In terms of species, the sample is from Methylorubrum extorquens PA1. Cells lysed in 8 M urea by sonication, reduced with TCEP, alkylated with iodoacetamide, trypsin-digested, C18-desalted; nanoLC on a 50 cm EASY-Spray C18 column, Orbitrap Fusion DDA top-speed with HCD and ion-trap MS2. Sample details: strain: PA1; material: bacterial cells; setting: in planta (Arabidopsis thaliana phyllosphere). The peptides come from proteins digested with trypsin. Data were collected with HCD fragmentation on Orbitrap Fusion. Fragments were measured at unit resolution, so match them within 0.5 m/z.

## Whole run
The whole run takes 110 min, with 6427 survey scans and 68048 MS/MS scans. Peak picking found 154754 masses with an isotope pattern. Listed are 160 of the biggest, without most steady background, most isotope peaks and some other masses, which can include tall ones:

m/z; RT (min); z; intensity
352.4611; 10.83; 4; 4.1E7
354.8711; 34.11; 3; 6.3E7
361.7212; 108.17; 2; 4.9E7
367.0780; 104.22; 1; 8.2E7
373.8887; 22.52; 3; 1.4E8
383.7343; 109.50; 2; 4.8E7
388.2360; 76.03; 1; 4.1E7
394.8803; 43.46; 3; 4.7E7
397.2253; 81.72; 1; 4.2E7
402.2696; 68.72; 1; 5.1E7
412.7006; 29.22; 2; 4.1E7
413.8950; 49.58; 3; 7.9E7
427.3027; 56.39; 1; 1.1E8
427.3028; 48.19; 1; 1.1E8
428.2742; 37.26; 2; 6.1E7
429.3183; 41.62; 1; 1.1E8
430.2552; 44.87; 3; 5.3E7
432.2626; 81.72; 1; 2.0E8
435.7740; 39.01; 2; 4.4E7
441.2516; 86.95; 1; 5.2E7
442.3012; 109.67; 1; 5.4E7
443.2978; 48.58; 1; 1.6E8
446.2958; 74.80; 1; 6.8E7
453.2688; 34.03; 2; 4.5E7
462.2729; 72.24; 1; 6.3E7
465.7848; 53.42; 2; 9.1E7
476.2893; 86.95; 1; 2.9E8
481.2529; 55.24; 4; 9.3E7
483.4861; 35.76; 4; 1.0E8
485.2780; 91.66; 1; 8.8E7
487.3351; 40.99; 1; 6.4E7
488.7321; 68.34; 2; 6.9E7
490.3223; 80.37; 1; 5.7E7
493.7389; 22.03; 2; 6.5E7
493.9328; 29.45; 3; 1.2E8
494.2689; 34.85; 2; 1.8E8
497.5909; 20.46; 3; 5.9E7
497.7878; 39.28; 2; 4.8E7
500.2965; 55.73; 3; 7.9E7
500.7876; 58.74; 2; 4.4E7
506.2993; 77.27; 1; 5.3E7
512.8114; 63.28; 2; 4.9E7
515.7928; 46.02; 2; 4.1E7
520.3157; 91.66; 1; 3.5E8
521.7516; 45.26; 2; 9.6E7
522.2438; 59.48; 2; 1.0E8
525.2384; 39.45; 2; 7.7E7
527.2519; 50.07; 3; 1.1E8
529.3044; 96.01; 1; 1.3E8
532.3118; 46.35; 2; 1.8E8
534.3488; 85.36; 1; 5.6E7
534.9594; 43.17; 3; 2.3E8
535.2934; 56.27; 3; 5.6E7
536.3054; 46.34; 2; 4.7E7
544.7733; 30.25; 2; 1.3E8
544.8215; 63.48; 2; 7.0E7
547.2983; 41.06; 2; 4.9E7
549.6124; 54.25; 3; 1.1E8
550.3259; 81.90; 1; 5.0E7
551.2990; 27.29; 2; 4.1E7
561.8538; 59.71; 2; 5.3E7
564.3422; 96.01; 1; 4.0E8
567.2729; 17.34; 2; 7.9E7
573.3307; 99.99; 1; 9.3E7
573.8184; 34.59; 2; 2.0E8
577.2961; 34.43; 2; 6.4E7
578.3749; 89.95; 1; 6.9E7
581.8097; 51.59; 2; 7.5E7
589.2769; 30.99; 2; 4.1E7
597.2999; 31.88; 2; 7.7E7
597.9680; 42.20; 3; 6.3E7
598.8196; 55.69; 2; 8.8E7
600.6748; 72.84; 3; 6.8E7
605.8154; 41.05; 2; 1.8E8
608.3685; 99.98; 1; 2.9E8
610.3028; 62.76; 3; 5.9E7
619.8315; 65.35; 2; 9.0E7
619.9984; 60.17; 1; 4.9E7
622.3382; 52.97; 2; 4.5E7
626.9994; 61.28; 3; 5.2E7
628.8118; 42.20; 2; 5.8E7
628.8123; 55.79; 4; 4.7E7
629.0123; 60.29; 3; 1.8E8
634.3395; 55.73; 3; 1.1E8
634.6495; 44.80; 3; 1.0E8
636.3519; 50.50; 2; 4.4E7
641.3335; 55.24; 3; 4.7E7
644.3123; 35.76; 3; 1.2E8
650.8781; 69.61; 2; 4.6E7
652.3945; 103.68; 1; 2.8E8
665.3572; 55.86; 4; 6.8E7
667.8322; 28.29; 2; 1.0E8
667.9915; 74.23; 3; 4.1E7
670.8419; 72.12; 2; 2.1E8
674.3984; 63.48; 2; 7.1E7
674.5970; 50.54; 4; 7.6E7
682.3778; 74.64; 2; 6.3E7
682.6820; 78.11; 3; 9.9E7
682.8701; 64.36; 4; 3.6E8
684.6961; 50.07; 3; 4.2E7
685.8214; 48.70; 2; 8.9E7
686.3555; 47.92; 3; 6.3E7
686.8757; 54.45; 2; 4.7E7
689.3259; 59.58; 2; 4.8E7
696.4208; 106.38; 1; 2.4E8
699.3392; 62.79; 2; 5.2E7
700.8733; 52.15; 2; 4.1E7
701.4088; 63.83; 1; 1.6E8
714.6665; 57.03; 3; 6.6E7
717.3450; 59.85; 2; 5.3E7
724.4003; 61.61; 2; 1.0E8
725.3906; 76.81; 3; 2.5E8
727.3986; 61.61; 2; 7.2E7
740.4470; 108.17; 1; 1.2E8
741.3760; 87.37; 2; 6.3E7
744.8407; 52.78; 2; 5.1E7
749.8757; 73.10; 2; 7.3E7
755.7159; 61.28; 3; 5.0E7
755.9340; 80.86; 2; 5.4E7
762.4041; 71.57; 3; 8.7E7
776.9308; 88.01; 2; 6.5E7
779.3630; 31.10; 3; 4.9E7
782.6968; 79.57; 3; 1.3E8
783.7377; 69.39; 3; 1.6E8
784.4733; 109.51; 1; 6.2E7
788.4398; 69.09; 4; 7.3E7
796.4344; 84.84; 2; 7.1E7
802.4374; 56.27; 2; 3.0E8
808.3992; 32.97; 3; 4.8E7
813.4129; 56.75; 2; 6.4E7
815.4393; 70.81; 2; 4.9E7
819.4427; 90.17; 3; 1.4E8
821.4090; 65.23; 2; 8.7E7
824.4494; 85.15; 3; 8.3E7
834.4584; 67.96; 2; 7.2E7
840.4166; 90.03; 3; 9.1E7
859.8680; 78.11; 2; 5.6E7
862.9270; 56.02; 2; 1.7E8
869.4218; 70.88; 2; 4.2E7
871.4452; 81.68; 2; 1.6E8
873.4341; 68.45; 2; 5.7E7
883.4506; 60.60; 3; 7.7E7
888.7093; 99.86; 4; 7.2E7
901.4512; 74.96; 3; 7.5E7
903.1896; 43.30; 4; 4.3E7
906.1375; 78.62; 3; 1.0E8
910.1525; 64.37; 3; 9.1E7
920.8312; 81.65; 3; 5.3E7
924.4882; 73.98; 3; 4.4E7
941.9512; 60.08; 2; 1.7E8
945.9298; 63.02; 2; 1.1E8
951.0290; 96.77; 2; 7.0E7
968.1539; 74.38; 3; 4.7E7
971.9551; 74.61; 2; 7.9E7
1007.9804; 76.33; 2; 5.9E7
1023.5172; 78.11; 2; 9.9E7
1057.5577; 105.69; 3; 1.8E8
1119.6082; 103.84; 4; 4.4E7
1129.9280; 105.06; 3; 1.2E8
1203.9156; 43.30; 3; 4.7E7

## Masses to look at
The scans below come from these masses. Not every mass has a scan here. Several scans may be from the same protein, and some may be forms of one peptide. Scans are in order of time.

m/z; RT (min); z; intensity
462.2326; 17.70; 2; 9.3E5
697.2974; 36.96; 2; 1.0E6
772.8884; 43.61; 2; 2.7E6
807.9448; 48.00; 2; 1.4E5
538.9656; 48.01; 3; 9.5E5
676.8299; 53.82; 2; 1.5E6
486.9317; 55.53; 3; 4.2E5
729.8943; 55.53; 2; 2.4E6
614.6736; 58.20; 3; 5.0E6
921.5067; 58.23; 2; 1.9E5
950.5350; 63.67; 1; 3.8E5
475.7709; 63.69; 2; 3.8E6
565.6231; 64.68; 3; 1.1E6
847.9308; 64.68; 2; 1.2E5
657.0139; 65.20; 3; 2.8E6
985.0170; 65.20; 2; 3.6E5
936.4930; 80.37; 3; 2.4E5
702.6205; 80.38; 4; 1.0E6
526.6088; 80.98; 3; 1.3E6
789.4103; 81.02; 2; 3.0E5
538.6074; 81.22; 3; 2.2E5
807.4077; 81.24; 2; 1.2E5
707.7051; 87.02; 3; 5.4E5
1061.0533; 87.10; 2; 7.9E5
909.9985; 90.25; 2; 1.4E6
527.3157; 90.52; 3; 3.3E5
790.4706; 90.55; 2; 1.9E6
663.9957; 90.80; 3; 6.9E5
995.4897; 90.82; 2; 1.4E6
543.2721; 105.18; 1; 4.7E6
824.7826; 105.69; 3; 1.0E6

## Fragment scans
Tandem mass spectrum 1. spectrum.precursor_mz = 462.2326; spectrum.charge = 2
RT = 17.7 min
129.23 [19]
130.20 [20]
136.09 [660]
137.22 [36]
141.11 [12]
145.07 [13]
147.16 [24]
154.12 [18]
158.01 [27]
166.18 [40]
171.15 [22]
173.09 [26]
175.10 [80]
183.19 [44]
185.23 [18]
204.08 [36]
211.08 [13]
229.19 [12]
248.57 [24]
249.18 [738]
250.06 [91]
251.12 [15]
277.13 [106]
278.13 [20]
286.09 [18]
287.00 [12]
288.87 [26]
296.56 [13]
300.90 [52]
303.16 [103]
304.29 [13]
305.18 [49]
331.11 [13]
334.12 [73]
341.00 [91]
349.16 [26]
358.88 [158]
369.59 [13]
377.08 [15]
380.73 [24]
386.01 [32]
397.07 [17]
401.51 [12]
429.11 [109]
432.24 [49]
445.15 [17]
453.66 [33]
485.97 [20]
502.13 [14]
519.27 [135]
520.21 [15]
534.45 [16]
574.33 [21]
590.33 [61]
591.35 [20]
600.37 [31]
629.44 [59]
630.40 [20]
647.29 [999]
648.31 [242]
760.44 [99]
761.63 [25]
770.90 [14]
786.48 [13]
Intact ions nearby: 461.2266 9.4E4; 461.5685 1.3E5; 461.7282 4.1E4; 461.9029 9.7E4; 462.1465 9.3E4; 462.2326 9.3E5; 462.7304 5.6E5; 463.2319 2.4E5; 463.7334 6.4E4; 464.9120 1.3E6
Ions assigned:
175.10  y1 +R
303.16  y3 +GA
432.24  y4 +E
519.27  y5 +S
590.33  y6 +A
647.29  y7 +G
760.44  y8 +L
380.73  y8++
277.13  b2 +YL
334.12  b3 +G
158.01  y1-NH3
249.18  a2
520.21  y5 isotope
591.35  y6 isotope
648.31  y7 isotope
761.63  y8 isotope
Top hit: YLGASEGAR
Estimated probability: 0.99

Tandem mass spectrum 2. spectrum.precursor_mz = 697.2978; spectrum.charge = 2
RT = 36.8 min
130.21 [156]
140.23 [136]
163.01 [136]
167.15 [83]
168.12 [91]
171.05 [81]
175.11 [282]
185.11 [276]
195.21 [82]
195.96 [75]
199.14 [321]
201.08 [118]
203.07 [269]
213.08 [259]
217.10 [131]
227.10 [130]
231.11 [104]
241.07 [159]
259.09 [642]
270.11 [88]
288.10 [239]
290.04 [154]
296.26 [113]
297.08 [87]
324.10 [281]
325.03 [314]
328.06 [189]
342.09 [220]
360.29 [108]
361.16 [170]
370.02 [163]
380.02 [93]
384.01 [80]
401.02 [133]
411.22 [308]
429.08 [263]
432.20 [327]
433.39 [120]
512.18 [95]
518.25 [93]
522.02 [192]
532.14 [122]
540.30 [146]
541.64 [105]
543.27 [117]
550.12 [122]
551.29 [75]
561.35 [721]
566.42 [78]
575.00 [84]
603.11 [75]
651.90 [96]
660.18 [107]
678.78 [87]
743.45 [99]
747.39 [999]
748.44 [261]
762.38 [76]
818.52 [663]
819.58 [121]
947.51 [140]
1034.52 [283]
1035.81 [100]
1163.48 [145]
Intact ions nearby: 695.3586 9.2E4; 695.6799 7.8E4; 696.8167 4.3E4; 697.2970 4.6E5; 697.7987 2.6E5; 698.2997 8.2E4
Ions assigned:
175.11  y1 +R
290.04  y2 +D
361.16  y3 +A
432.20  y4 +A
561.35  y5 +E
747.39  y6 +W
818.52  y7 +A
947.51  y8 +E
1034.52  y9 +S
1163.48  y10 +E
231.11  b2 +ET
360.29  b3 +E
543.27  y5-H2O
213.08  b2-H2O
342.09  b3-H2O
429.08  b4-H2O
203.07  a2
433.39  y4 isotope
748.44  y6 isotope
819.58  y7 isotope
Top hit: ETESEAWEAADR
Estimated probability: 0.99

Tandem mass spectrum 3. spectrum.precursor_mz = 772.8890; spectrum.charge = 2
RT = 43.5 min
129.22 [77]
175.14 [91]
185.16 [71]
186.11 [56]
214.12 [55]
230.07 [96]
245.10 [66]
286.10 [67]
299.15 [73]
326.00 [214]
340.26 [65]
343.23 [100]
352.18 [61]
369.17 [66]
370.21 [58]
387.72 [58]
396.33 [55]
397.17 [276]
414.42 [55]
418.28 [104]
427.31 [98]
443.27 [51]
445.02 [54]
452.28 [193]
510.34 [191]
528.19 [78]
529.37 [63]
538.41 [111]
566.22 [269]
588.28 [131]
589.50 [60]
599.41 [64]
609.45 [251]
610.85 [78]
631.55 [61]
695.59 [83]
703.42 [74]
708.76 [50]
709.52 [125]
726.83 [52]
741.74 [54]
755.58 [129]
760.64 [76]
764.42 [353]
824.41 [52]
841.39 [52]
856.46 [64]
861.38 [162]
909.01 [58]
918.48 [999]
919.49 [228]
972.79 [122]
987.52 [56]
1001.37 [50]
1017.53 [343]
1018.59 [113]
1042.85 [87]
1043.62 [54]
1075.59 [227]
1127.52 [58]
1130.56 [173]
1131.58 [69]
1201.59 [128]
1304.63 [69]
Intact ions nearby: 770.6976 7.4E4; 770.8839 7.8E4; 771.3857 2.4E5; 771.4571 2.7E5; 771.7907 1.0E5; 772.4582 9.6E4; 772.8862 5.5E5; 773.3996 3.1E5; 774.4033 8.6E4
Ions assigned:
175.14  y1 +R
588.28  y5
703.42  y6 +D
861.38  y8 +SA
918.48  y9 +G
1017.53  y10 +V
1130.56  y11 +L
1201.59  y12 +A
186.11  b3 +GGA
528.19  b7
343.23  y3-H2O
443.27  y4-NH3
326.00  b5-H2O
397.17  b6-H2O
510.34  b7-H2O
609.45  b8-H2O
824.41  b11-H2O
599.41  a8
919.49  y9 isotope
1018.59  y10 isotope
1131.58  y11 isotope
Top hit: GGAGTALVGSADQVADR
Estimated probability: 0.99

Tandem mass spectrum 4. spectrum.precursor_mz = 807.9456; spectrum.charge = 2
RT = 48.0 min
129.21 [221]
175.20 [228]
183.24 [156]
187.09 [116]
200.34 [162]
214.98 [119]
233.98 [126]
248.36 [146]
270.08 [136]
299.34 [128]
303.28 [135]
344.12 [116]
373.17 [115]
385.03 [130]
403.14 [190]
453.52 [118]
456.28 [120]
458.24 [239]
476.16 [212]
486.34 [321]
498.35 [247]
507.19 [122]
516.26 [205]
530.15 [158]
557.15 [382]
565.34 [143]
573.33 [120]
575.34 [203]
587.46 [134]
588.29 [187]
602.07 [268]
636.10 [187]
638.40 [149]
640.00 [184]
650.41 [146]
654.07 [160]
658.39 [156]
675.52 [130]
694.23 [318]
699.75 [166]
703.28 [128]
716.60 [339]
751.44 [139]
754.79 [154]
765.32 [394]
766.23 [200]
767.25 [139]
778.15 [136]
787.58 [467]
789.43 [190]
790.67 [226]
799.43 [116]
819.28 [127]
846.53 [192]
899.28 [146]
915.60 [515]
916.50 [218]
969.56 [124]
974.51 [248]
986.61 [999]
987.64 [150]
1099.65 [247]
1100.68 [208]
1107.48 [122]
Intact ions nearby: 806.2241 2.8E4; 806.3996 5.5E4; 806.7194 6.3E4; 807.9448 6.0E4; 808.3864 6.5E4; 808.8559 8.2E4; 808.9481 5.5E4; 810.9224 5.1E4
Ions assigned:
175.20  y1 +R
303.28  y2 +K
588.29  y5 +ATL
716.60  y6 +Q
787.58  y7 +A
915.60  y8 +Q
986.61  y9 +A
1099.65  y10 +I
694.23  y13++ +DAT
751.44  y14++ +D
344.12  b3 +LDD
516.26  b5 +AT
969.56  y9-NH3
498.35  b5-H2O
916.50  y8 isotope
987.64  y9 isotope
1100.68  y10 isotope
Top hit: LDDATIAQAQATLKR
Estimated probability: 0.99

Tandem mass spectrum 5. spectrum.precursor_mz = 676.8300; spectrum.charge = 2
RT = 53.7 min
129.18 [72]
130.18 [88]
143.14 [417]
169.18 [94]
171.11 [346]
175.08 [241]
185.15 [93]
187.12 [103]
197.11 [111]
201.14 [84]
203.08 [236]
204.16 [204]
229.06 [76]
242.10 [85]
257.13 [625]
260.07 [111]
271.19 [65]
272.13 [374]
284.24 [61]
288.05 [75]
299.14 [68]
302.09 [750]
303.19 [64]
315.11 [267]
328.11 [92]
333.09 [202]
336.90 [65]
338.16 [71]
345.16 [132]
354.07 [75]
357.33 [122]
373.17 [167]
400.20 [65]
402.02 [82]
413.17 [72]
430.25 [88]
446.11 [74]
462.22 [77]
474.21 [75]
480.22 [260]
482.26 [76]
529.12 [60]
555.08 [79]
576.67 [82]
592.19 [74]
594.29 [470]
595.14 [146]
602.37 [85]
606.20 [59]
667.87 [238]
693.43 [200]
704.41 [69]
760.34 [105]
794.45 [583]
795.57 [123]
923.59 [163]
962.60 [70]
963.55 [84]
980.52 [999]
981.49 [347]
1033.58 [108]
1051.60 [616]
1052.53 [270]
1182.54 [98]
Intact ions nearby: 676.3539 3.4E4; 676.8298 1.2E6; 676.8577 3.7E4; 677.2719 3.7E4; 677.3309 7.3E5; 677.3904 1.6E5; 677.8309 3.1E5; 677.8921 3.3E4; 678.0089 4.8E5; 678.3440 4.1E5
Ions assigned:
204.16  y2 +GK
333.09  y3 +E
480.22  y4 +F
594.29  y5 +N
693.43  y6 +V
794.45  y7 +T
923.59  y8 +E
980.52  y9 +G
1051.60  y10 +A
1182.54  y11 +M
171.11  b2 +GL
302.09  b3 +M
373.17  b4 +A
430.25  b5 +G
129.18  y1-H2O
130.18  y1-NH3
187.12  y2-NH3
315.11  y3-H2O
338.16  y6-H2O++
962.60  y9-H2O
963.55  y9-NH3
1033.58  y10-H2O
284.24  b3-H2O
413.17  b5-NH3
143.14  a2
345.16  a4
667.87  parent-H2O++
595.14  y5 isotope
795.57  y7 isotope
981.49  y9 isotope
1052.53  y10 isotope
Top hit: GLMAGETVNFEGK
Estimated probability: 0.99

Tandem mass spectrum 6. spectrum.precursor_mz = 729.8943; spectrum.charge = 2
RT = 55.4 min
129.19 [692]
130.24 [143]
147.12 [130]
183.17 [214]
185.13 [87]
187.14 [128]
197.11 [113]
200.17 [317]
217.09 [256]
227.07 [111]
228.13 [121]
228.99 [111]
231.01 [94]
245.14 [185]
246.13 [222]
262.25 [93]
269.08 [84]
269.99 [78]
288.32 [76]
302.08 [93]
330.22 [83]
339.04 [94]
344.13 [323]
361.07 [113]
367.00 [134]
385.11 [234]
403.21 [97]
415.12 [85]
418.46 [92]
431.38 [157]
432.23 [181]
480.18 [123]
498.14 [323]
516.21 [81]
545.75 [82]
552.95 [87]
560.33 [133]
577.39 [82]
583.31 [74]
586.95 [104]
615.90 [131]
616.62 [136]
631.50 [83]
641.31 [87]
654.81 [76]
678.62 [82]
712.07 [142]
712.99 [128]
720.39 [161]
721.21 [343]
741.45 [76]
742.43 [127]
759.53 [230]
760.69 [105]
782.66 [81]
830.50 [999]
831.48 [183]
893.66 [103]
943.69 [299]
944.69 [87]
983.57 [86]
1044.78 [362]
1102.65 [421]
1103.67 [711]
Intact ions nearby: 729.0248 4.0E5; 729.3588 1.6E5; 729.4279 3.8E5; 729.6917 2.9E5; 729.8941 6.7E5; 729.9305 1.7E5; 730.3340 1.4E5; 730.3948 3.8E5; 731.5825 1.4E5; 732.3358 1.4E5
Relative to scan 4, this peptide measures about 156.10 Da lighter. Shared peaks include scan 4's b3 and b5. Moved by the same mass: scan 4's y2 to 147.12 (y1 here), y5 to 432.23 (y4 here), y6 to 560.33 (y5 here), y7 to 631.50 (y6 here), y8 to 759.53 (y7 here).
Ions assigned:
147.12  y1 +K
361.07  y3 +TL
432.23  y4 +A
560.33  y5 +Q
631.50  y6 +A
759.53  y7 +Q
830.50  y8 +A
943.69  y9 +I
1044.78  y10 +T
615.90  y12++ +DA
344.13  b3 +LDD
415.12  b4 +A
516.21  b5 +T
129.19  y1-H2O
741.45  y7-H2O
742.43  y7-NH3
498.14  b5-H2O
721.21  parent-H2O++
760.69  y7 isotope
831.48  y8 isotope
944.69  y9 isotope
Top hit: LDDATIAQAQATLK
Estimated probability: 0.99

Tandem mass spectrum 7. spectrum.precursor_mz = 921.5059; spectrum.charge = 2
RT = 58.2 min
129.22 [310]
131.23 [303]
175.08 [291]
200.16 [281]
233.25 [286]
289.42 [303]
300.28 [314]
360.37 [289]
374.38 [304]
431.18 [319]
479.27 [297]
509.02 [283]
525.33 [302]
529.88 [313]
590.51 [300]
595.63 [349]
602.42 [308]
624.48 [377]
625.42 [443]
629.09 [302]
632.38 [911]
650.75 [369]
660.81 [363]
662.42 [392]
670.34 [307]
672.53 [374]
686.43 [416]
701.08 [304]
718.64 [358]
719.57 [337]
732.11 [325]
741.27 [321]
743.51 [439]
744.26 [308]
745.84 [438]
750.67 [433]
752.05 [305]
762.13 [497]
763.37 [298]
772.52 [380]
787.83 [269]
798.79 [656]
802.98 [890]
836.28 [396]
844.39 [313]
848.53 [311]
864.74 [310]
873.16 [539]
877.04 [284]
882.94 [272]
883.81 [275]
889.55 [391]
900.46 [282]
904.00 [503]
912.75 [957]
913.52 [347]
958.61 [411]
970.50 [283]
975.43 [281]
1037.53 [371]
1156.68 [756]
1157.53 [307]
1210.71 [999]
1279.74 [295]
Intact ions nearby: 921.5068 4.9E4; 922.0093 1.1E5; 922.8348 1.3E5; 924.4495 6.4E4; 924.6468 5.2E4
Ions assigned:
175.08  y1 +R
632.38  y6
889.55  y8 +QE
1156.68  y11 +PGL
360.37  b3 +FLV
686.43  b6 +AVR
1210.71  b11
233.25  a2
1279.74  a12
912.75  parent-H2O++
1157.53  y11 isotope
Top hit: FLVAVRPGLQEPSMAAR
Estimated probability: 0.99

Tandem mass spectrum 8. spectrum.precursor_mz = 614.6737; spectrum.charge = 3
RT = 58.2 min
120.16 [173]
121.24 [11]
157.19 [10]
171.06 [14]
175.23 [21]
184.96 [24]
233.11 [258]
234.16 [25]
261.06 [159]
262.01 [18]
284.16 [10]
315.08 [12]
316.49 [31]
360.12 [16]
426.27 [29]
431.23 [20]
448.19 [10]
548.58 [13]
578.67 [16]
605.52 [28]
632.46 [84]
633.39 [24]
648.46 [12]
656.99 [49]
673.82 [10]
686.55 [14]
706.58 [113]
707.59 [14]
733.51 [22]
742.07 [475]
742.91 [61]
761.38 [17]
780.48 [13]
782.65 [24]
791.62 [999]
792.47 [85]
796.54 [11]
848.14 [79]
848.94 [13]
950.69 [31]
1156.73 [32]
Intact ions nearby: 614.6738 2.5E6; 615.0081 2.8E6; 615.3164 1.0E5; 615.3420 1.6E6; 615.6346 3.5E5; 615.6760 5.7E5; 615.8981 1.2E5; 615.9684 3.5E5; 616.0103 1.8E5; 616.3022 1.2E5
Same neutral mass as scan 7, in a different charge state and at about the same time. The peaks in common include scan 7's y1, y6 and y11.
Ions assigned:
175.23  y1 +R
632.46  y6
1156.73  y11
656.99  y12++ +R
706.58  y13++ +V
742.07  y14++ +A
791.62  y15++ +V
848.14  y16++ +L
261.06  b2 +FL
782.65  y15-H2O++
233.11  a2
120.16  imm. F
633.39  y6 isotope
Top hit: FLVAVRPGLQEPSMAAR
Estimated probability: 0.99

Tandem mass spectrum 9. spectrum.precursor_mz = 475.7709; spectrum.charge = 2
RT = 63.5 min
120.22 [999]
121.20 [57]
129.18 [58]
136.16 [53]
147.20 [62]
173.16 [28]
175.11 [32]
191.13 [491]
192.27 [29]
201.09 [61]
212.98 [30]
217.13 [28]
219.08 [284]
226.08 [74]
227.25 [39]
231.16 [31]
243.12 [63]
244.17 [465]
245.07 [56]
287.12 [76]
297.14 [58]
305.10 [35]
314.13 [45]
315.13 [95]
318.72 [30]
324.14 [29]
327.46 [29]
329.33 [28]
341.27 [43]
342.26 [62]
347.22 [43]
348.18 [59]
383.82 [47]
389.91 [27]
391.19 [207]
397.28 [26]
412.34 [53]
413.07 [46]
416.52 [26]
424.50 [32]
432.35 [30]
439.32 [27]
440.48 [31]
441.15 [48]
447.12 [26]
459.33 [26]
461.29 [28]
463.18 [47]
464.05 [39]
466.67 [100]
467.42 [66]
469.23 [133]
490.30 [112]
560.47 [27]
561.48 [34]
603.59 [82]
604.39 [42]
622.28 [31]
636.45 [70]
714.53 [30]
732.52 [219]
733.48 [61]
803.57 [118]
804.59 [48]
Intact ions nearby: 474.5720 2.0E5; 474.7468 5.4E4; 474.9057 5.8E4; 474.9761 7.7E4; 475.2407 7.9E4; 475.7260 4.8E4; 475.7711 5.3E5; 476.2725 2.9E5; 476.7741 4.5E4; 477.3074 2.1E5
Ions assigned:
147.20  y1 +K
244.17  y2 +P
391.19  y3 +F
490.30  y4 +V
603.59  y5 +L
732.52  y6 +E
803.57  y7 +A
219.08  b2 +FA
348.18  b3 +E
461.29  b4 +L
560.47  b5 +V
714.53  y6-H2O
201.09  b2-H2O
191.13  a2
466.67  parent-H2O++
604.39  y5 isotope
733.48  y6 isotope
Top hit: FAELVFPK
Estimated probability: 0.99

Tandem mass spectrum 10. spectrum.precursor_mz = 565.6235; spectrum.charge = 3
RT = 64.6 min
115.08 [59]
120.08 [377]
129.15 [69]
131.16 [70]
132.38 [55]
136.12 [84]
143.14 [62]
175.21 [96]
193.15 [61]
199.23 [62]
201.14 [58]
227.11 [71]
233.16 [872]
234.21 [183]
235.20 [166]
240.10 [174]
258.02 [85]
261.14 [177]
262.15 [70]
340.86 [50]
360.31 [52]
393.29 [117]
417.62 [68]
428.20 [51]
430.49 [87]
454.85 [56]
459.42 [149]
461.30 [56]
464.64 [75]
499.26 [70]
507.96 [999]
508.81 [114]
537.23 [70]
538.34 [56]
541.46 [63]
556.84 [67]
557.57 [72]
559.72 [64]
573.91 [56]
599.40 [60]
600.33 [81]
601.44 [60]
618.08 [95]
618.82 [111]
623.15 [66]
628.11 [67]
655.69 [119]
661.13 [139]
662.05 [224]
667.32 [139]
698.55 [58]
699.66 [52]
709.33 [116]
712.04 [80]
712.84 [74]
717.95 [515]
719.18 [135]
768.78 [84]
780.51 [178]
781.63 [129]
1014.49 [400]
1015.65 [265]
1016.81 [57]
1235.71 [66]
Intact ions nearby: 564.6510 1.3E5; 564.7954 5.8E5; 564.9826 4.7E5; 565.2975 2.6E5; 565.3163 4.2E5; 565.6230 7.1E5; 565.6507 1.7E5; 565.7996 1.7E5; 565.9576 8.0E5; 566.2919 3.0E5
Ions assigned:
175.21  y1 +R
667.32  y5
780.51  y6 +L
459.42  y7++ +H
1014.49  y8 +P
507.96  y8++
393.29  y9+++ +Y
618.08  y10++ +G
661.13  y11++ +S
717.95  y12++ +L
261.14  b2 +FI
461.30  b4 +LS
233.16  a2
709.33  y12-NH3++ or y12-H2O++
120.08  imm. F
136.12  imm. Y
1015.65  y8 isotope
Top hit: FILSGYPHLEEAYR
Estimated probability: 0.99

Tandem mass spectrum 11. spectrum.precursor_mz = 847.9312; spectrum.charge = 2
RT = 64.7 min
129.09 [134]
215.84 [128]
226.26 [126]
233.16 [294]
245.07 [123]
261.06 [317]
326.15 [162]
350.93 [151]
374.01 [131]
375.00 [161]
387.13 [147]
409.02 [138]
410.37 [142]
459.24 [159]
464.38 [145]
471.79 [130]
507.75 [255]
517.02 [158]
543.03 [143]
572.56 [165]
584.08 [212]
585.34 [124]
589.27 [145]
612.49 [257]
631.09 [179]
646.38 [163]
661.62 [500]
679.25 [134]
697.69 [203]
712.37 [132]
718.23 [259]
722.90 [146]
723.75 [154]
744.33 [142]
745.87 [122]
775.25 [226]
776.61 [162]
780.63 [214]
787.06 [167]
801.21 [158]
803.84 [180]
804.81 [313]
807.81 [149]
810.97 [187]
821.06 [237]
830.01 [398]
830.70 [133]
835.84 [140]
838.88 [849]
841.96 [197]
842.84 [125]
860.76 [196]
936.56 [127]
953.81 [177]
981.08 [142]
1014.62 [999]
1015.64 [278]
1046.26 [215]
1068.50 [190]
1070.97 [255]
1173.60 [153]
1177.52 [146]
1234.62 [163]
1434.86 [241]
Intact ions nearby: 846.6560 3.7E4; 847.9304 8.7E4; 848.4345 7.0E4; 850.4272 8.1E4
Same neutral mass as scan 10, at another charge and at about the same time. Shared peaks include scan 10's b2, y6, y7++, y8, y11++ and y12++.
Ions assigned:
780.63  y6
459.24  y7++ +H
1014.62  y8 +P
1177.52  y9 +Y
1234.62  y10 +G
661.62  y11++ +S
1434.86  y12 +L
718.23  y12++
261.06  b2 +FI
233.16  a2
838.88  parent-H2O++
1015.64  y8 isotope
Top hit: FILSGYPHLEEAYR
Estimated probability: 0.99

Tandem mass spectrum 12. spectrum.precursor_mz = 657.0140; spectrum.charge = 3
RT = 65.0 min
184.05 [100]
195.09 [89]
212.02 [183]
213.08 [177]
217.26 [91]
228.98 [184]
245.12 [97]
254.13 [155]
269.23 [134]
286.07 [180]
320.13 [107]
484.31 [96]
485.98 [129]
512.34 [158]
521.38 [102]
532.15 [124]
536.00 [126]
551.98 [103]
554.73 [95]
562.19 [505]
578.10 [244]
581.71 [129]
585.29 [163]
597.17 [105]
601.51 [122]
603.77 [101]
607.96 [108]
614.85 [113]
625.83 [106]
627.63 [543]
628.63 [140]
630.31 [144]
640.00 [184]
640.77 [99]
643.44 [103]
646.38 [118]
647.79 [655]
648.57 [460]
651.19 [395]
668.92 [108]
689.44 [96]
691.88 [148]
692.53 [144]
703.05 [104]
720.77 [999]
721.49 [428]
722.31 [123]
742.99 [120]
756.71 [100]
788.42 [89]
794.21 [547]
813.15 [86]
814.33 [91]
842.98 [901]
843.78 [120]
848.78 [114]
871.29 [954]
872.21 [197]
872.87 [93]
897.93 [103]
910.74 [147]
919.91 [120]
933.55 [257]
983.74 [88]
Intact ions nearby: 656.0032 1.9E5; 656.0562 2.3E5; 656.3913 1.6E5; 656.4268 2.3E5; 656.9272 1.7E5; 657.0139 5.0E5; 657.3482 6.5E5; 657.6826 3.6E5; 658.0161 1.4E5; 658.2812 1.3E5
Ions assigned:
485.98  y8++
521.38  y9++ +A
578.10  y10++ +I
627.63  y11++ +V
691.88  y12++ +E
794.21  y14++ +FG
562.19  y15+++ +P
871.29  y16++ +G
228.98  b2 +NN
286.07  b3 +G
614.85  b12++
897.93  b17++
212.02  b2-NH3
720.77  b14++ or y13++
651.19  parent-H2O+++
Top hit: NNGPFGEVIANDIVPTRR
Estimated probability: 0.99

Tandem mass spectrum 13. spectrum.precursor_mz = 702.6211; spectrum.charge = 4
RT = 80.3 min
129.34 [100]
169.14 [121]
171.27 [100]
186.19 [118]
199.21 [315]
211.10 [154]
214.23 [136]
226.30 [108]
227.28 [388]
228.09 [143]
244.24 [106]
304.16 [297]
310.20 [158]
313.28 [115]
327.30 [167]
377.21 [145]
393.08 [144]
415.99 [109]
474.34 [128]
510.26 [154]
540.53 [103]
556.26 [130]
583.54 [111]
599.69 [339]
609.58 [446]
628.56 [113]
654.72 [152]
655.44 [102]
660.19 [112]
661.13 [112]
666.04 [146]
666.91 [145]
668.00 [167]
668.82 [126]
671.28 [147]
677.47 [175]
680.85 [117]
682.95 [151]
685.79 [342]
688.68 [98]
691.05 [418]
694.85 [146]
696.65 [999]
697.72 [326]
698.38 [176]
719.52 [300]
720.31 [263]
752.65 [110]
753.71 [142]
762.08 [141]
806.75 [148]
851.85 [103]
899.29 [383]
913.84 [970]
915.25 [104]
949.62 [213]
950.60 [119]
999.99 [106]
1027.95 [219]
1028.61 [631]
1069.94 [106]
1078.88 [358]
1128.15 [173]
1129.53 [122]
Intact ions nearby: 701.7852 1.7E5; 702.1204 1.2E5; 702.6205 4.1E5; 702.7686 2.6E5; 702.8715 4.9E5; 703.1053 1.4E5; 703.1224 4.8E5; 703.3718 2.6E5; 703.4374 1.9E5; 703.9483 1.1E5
Ions assigned:
304.16  y2 +ER
556.26  y4 +HD
671.28  y5 +D
913.84  y16++
609.58  y16+++
1027.95  y19++ +GGD
685.79  y19+++
1078.88  y20++ +T
719.52  y20+++
1128.15  y21++ +V
752.65  y21+++
899.29  y25+++
227.28  b2 +LL
654.72  b13++
199.21  a2
698.38  parent-H2O++++
Top hit: LLINVVTGGDPVELKGDGVFLDHDER
Estimated probability: 0.90

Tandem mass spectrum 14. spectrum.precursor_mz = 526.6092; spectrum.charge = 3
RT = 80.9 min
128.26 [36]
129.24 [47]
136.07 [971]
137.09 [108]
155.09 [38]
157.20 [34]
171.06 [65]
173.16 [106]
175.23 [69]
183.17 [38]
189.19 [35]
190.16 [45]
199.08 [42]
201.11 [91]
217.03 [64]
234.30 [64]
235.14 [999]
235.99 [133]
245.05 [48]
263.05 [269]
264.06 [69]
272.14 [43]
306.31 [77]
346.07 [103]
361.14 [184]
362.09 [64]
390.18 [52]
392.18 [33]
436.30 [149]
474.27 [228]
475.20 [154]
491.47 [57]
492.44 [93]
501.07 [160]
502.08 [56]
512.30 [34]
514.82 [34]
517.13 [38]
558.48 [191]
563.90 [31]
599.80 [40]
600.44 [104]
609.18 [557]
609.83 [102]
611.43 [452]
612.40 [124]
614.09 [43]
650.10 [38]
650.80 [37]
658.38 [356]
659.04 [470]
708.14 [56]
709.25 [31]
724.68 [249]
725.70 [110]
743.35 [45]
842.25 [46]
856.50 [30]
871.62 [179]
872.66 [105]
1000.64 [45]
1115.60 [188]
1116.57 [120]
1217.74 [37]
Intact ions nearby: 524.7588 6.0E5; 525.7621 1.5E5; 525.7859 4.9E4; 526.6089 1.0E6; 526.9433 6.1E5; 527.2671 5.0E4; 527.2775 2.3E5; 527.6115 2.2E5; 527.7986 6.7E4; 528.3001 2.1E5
Ions assigned:
175.23  y1 +R
361.14  y2 +W
474.27  y3 +I
611.43  y4 +H
306.31  y4++
724.68  y5 +L
871.62  y6 +F
436.30  y6++
1000.64  y7 +E
501.07  y7++
1115.60  y8 +D
558.48  y8++
658.38  y10++ +VT
708.14  y11++ +V
263.05  b2 +YV
1217.74  b10
157.20  y1-H2O
235.14  a2
609.18  y9++ or b10++
136.07  imm. Y
612.40  y4 isotope
725.70  y5 isotope
872.66  y6 isotope
1116.57  y8 isotope
Top hit: YVVTDEFLHIWR
Estimated probability: 0.99

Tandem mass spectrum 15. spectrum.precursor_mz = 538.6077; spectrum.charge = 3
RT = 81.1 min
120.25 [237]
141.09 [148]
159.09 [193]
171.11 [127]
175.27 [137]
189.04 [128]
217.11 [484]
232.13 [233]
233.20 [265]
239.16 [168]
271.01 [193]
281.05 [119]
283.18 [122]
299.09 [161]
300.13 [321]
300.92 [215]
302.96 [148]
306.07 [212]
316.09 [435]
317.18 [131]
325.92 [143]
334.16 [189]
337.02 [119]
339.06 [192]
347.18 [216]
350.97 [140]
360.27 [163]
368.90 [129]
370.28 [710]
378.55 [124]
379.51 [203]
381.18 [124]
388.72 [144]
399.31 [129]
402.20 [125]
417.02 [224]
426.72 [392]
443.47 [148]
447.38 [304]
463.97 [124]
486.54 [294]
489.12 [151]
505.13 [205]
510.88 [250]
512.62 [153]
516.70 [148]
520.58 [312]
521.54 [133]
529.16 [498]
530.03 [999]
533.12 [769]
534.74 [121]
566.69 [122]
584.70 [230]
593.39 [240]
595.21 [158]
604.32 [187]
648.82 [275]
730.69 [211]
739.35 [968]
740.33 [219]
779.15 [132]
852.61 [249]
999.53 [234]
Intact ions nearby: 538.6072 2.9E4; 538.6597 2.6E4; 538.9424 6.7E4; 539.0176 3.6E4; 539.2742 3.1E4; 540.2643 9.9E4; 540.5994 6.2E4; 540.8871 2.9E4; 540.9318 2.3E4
Ions assigned:
175.27  y1 +R
232.13  y2 +G
347.18  y3 +D
739.35  y7
370.28  y7++
426.72  y8++ +L
999.53  y9 +F
593.39  y10++ +W
217.11  b2 +TD
316.09  b3 +V
189.04  a2
159.09  imm. W
740.33  y7 isotope
Top hit: TDVLWFLPTHGDGR
Estimated probability: 0.99

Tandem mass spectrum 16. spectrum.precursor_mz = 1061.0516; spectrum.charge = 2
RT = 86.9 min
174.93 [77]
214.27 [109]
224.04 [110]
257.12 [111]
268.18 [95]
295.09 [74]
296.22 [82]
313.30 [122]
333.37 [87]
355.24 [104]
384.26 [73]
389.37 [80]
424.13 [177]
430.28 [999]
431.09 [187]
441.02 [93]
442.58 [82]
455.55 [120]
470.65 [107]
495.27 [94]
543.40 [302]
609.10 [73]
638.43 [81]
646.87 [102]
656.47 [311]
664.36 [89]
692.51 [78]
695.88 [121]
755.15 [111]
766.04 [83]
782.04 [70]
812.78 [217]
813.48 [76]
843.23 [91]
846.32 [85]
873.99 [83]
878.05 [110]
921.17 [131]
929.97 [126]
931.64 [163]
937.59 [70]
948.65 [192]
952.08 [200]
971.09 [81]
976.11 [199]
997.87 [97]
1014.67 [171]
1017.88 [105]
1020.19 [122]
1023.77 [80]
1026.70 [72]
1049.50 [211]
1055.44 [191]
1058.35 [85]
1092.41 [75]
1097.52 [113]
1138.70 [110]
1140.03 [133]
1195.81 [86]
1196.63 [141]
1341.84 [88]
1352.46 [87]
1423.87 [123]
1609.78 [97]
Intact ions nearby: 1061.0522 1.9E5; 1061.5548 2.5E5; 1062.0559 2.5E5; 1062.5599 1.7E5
Ions assigned:
333.37  y3 +TGR
430.28  y4 +P
543.40  y5 +L
656.47  y6 +L
1138.70  y10
1195.81  y11 +G
1423.87  y13 +DL
1609.78  y15 +AD
313.30  b3 +QIA
813.48  b8
638.43  y6-H2O
295.09  b3-H2O
296.22  b3-NH3
495.27  b5-NH3
214.27  a2
431.09  y4 isotope
Top hit: QIAQAADDLGYYGVLLPTGR
Estimated probability: 0.99

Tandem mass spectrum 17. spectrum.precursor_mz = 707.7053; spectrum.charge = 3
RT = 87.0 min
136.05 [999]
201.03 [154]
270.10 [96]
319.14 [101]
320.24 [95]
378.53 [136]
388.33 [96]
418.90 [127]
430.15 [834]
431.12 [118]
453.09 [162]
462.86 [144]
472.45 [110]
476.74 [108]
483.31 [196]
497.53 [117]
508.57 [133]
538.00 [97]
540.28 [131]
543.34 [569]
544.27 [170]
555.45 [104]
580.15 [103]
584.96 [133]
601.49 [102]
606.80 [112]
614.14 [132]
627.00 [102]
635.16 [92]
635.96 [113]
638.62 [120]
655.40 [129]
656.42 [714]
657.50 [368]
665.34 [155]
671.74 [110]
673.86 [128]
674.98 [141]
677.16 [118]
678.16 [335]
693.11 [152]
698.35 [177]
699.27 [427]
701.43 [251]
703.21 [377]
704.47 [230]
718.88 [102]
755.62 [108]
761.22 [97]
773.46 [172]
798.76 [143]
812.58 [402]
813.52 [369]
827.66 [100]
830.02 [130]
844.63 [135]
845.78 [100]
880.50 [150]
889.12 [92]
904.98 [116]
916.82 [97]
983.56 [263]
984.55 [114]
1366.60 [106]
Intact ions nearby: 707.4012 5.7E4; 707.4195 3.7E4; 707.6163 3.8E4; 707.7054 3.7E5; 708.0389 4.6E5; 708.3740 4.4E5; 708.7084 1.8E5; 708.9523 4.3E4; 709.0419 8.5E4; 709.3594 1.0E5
The same neutral mass as scan 16, at another charge and at about the same time. Recurring here: that scan's y4, y5 and y6.
Ions assigned:
430.15  y4
543.34  y5 +L
656.42  y6 +L
755.62  y7 +V
378.53  y7++
812.58  y8 +G
904.98  y17++
698.35  b7
983.56  b10 +DLG
1366.60  b13 +YYG
483.31  b10-H2O++
674.98  b13-H2O++
136.05  imm. Y
431.12  y4 isotope
544.27  y5 isotope
657.50  y6 isotope
984.55  b10 isotope
Top hit: QIAQAADDLGYYGVLLPTGR
Estimated probability: 0.90

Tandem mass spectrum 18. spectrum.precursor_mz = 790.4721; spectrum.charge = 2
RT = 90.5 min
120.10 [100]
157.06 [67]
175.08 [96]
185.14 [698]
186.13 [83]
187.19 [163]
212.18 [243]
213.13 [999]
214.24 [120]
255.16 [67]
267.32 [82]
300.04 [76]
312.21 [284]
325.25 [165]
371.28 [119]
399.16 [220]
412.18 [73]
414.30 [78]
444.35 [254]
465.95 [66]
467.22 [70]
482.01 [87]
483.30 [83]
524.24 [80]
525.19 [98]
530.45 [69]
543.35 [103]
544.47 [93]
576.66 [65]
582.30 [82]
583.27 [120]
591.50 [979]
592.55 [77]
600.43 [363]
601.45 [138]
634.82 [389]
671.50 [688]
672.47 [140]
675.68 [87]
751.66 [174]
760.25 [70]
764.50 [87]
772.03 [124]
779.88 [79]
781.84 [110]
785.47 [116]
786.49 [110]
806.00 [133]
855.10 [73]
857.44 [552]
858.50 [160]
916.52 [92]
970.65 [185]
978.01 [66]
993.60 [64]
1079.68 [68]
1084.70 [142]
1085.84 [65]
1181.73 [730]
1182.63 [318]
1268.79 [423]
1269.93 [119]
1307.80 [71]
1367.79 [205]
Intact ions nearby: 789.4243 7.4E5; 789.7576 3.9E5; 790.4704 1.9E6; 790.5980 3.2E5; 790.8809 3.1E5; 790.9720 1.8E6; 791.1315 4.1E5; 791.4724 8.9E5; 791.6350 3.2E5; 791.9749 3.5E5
Ions assigned:
175.08  y1 +R
444.35  y4 +GLV
543.35  y5 +V
600.43  y6 +G
671.50  y7 +A
857.44  y8 +W
970.65  y9 +L
1084.70  y10 +N
1181.73  y11 +P
591.50  y11++
1268.79  y12 +S
634.82  y12++
1367.79  y13 +V
213.13  b2 +LV
312.21  b3 +V
399.16  b4 +S
157.06  y1-H2O
675.68  y13-H2O++
185.14  a2
371.28  a4
781.84  parent-H2O++
601.45  y6 isotope
672.47  y7 isotope
858.50  y8 isotope
1085.84  y10 isotope
1182.63  y11 isotope
1269.93  y12 isotope
Top hit: LVVSPNLWAGVGLVR
Estimated probability: 0.99

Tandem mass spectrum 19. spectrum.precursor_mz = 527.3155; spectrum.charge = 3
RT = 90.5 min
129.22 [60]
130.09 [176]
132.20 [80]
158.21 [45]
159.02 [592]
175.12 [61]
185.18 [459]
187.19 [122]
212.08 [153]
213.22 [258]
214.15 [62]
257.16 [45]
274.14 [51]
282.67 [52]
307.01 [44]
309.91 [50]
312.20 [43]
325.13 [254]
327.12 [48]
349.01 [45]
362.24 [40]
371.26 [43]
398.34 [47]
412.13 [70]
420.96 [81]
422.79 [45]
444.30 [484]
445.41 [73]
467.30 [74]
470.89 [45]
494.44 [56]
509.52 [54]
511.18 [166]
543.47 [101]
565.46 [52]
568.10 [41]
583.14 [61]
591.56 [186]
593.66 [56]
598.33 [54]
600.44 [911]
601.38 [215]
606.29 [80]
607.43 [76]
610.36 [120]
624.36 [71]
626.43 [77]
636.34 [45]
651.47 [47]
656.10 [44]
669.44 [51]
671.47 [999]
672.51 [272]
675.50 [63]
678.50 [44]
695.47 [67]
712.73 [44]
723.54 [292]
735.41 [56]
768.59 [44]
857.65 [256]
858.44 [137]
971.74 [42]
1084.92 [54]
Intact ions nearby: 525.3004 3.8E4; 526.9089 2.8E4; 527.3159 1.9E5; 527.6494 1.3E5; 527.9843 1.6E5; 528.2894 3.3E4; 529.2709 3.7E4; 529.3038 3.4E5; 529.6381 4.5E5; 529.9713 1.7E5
The same neutral mass as scan 18, in a different charge state and at about the same time. The peaks in common include scan 18's b3, y1, y4, y5, y6, y7, y8 and y11++.
Ions assigned:
175.12  y1 +R
274.14  y2 +V
444.30  y4 +GL
543.47  y5 +V
600.44  y6 +G
671.47  y7 +A
857.65  y8 +W
591.56  y11++ +PNL
213.22  b2 +LV
312.20  b3 +V
610.36  b6 +SPN
723.54  b7 +L
362.24  b7++
420.96  y8-NH3++
185.18  a2
159.02  imm. W
445.41  y4 isotope
601.38  y6 isotope
672.51  y7 isotope
Top hit: LVVSPNLWAGVGLVR
Estimated probability: 0.99

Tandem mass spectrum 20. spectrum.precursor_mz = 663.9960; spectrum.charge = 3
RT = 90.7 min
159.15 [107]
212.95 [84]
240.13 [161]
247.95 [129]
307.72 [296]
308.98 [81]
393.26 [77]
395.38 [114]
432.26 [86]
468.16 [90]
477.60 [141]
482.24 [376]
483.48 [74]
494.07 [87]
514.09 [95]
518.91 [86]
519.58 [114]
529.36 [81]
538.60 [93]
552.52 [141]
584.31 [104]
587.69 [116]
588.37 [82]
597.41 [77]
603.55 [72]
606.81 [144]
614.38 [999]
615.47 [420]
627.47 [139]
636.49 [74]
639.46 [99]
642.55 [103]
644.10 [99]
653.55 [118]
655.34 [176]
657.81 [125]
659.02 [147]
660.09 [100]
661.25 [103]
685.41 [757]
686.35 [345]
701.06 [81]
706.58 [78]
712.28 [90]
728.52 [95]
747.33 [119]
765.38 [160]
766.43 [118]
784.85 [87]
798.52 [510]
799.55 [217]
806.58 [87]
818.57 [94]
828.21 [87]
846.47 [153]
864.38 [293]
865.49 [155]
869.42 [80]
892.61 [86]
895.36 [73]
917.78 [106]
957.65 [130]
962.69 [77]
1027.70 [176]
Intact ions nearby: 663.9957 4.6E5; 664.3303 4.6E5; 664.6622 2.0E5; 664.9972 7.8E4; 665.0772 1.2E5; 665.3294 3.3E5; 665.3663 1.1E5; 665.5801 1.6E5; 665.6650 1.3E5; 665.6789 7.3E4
Ions assigned:
614.38  y5
307.72  y5++
685.41  y6 +A
798.52  y7 +L
869.42  y8 +A
1027.70  y10 +AS
706.58  y13++ +WVV
765.38  b6
864.38  b7 +V
482.24  b8++ +V
653.55  b12++
597.41  y5-NH3
728.52  b14-H2O++
159.15  imm. W
615.47  y5 isotope
686.35  y6 isotope
799.55  y7 isotope
865.49  b7 isotope
Top hit: SC(cam)EDSWVVASALAPLTQR
Estimated probability: 0.99

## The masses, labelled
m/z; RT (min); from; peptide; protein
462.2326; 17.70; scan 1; YLGASEGAR; ssuD
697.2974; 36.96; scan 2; ETESEAWEAADR; ssuD
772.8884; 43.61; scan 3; GGAGTALVGSADQVADR; ssuD
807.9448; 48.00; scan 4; LDDATIAQAQATLKR; ssuD
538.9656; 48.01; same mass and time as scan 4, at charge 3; LDDATIAQAQATLKR; ssuD
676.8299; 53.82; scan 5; GLMAGETVNFEGK; ssuD
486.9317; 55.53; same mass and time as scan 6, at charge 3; LDDATIAQAQATLK; ssuD
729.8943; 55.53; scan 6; LDDATIAQAQATLK; ssuD
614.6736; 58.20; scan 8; FLVAVRPGLQEPSMAAR; ssuD
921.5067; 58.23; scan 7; FLVAVRPGLQEPSMAAR; ssuD
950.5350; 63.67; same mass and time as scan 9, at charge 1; FAELVFPK; ssuD
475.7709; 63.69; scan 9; FAELVFPK; ssuD
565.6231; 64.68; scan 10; FILSGYPHLEEAYR; ssuD
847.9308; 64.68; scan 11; FILSGYPHLEEAYR; ssuD
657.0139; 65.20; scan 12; NNGPFGEVIANDIVPTRR; ssuD
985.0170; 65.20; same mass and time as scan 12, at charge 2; NNGPFGEVIANDIVPTRR; ssuD
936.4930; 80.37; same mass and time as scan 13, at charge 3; LLINVVTGGDPVELKGDGVFLDHDER; ssuD
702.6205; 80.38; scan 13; LLINVVTGGDPVELKGDGVFLDHDER; ssuD
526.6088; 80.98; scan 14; YVVTDEFLHIWR; ssuD
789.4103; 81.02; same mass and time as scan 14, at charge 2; YVVTDEFLHIWR; ssuD
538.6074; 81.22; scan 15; TDVLWFLPTHGDGR; ssuD
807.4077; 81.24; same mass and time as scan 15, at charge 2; TDVLWFLPTHGDGR; ssuD
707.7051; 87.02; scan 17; QIAQAADDLGYYGVLLPTGR; ssuD
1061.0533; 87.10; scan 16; QIAQAADDLGYYGVLLPTGR; ssuD
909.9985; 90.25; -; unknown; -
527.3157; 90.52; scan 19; LVVSPNLWAGVGLVR; ssuD
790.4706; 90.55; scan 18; LVVSPNLWAGVGLVR; ssuD
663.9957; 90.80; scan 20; SC(cam)EDSWVVASALAPLTQR; ssuD
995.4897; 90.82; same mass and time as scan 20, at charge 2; SC(cam)EDSWVVASALAPLTQR; ssuD
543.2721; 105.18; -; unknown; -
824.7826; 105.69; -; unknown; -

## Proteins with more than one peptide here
- Scans 1, 2, 3, 4, 5, 6, 7, 8, 9, 10, 11, 12, 13, 14, 15, 16, 17, 18, 19 and 20: 16 peptides of Alkanesulfonate monooxygenase (ssuD, B7KX11, Methylorubrum extorquens). These scans cover residues 9-31, 40-77, 80-96, 109-159, 240-251, 256-270, 290-321, 333-354 and 370-387 of its 391 residues.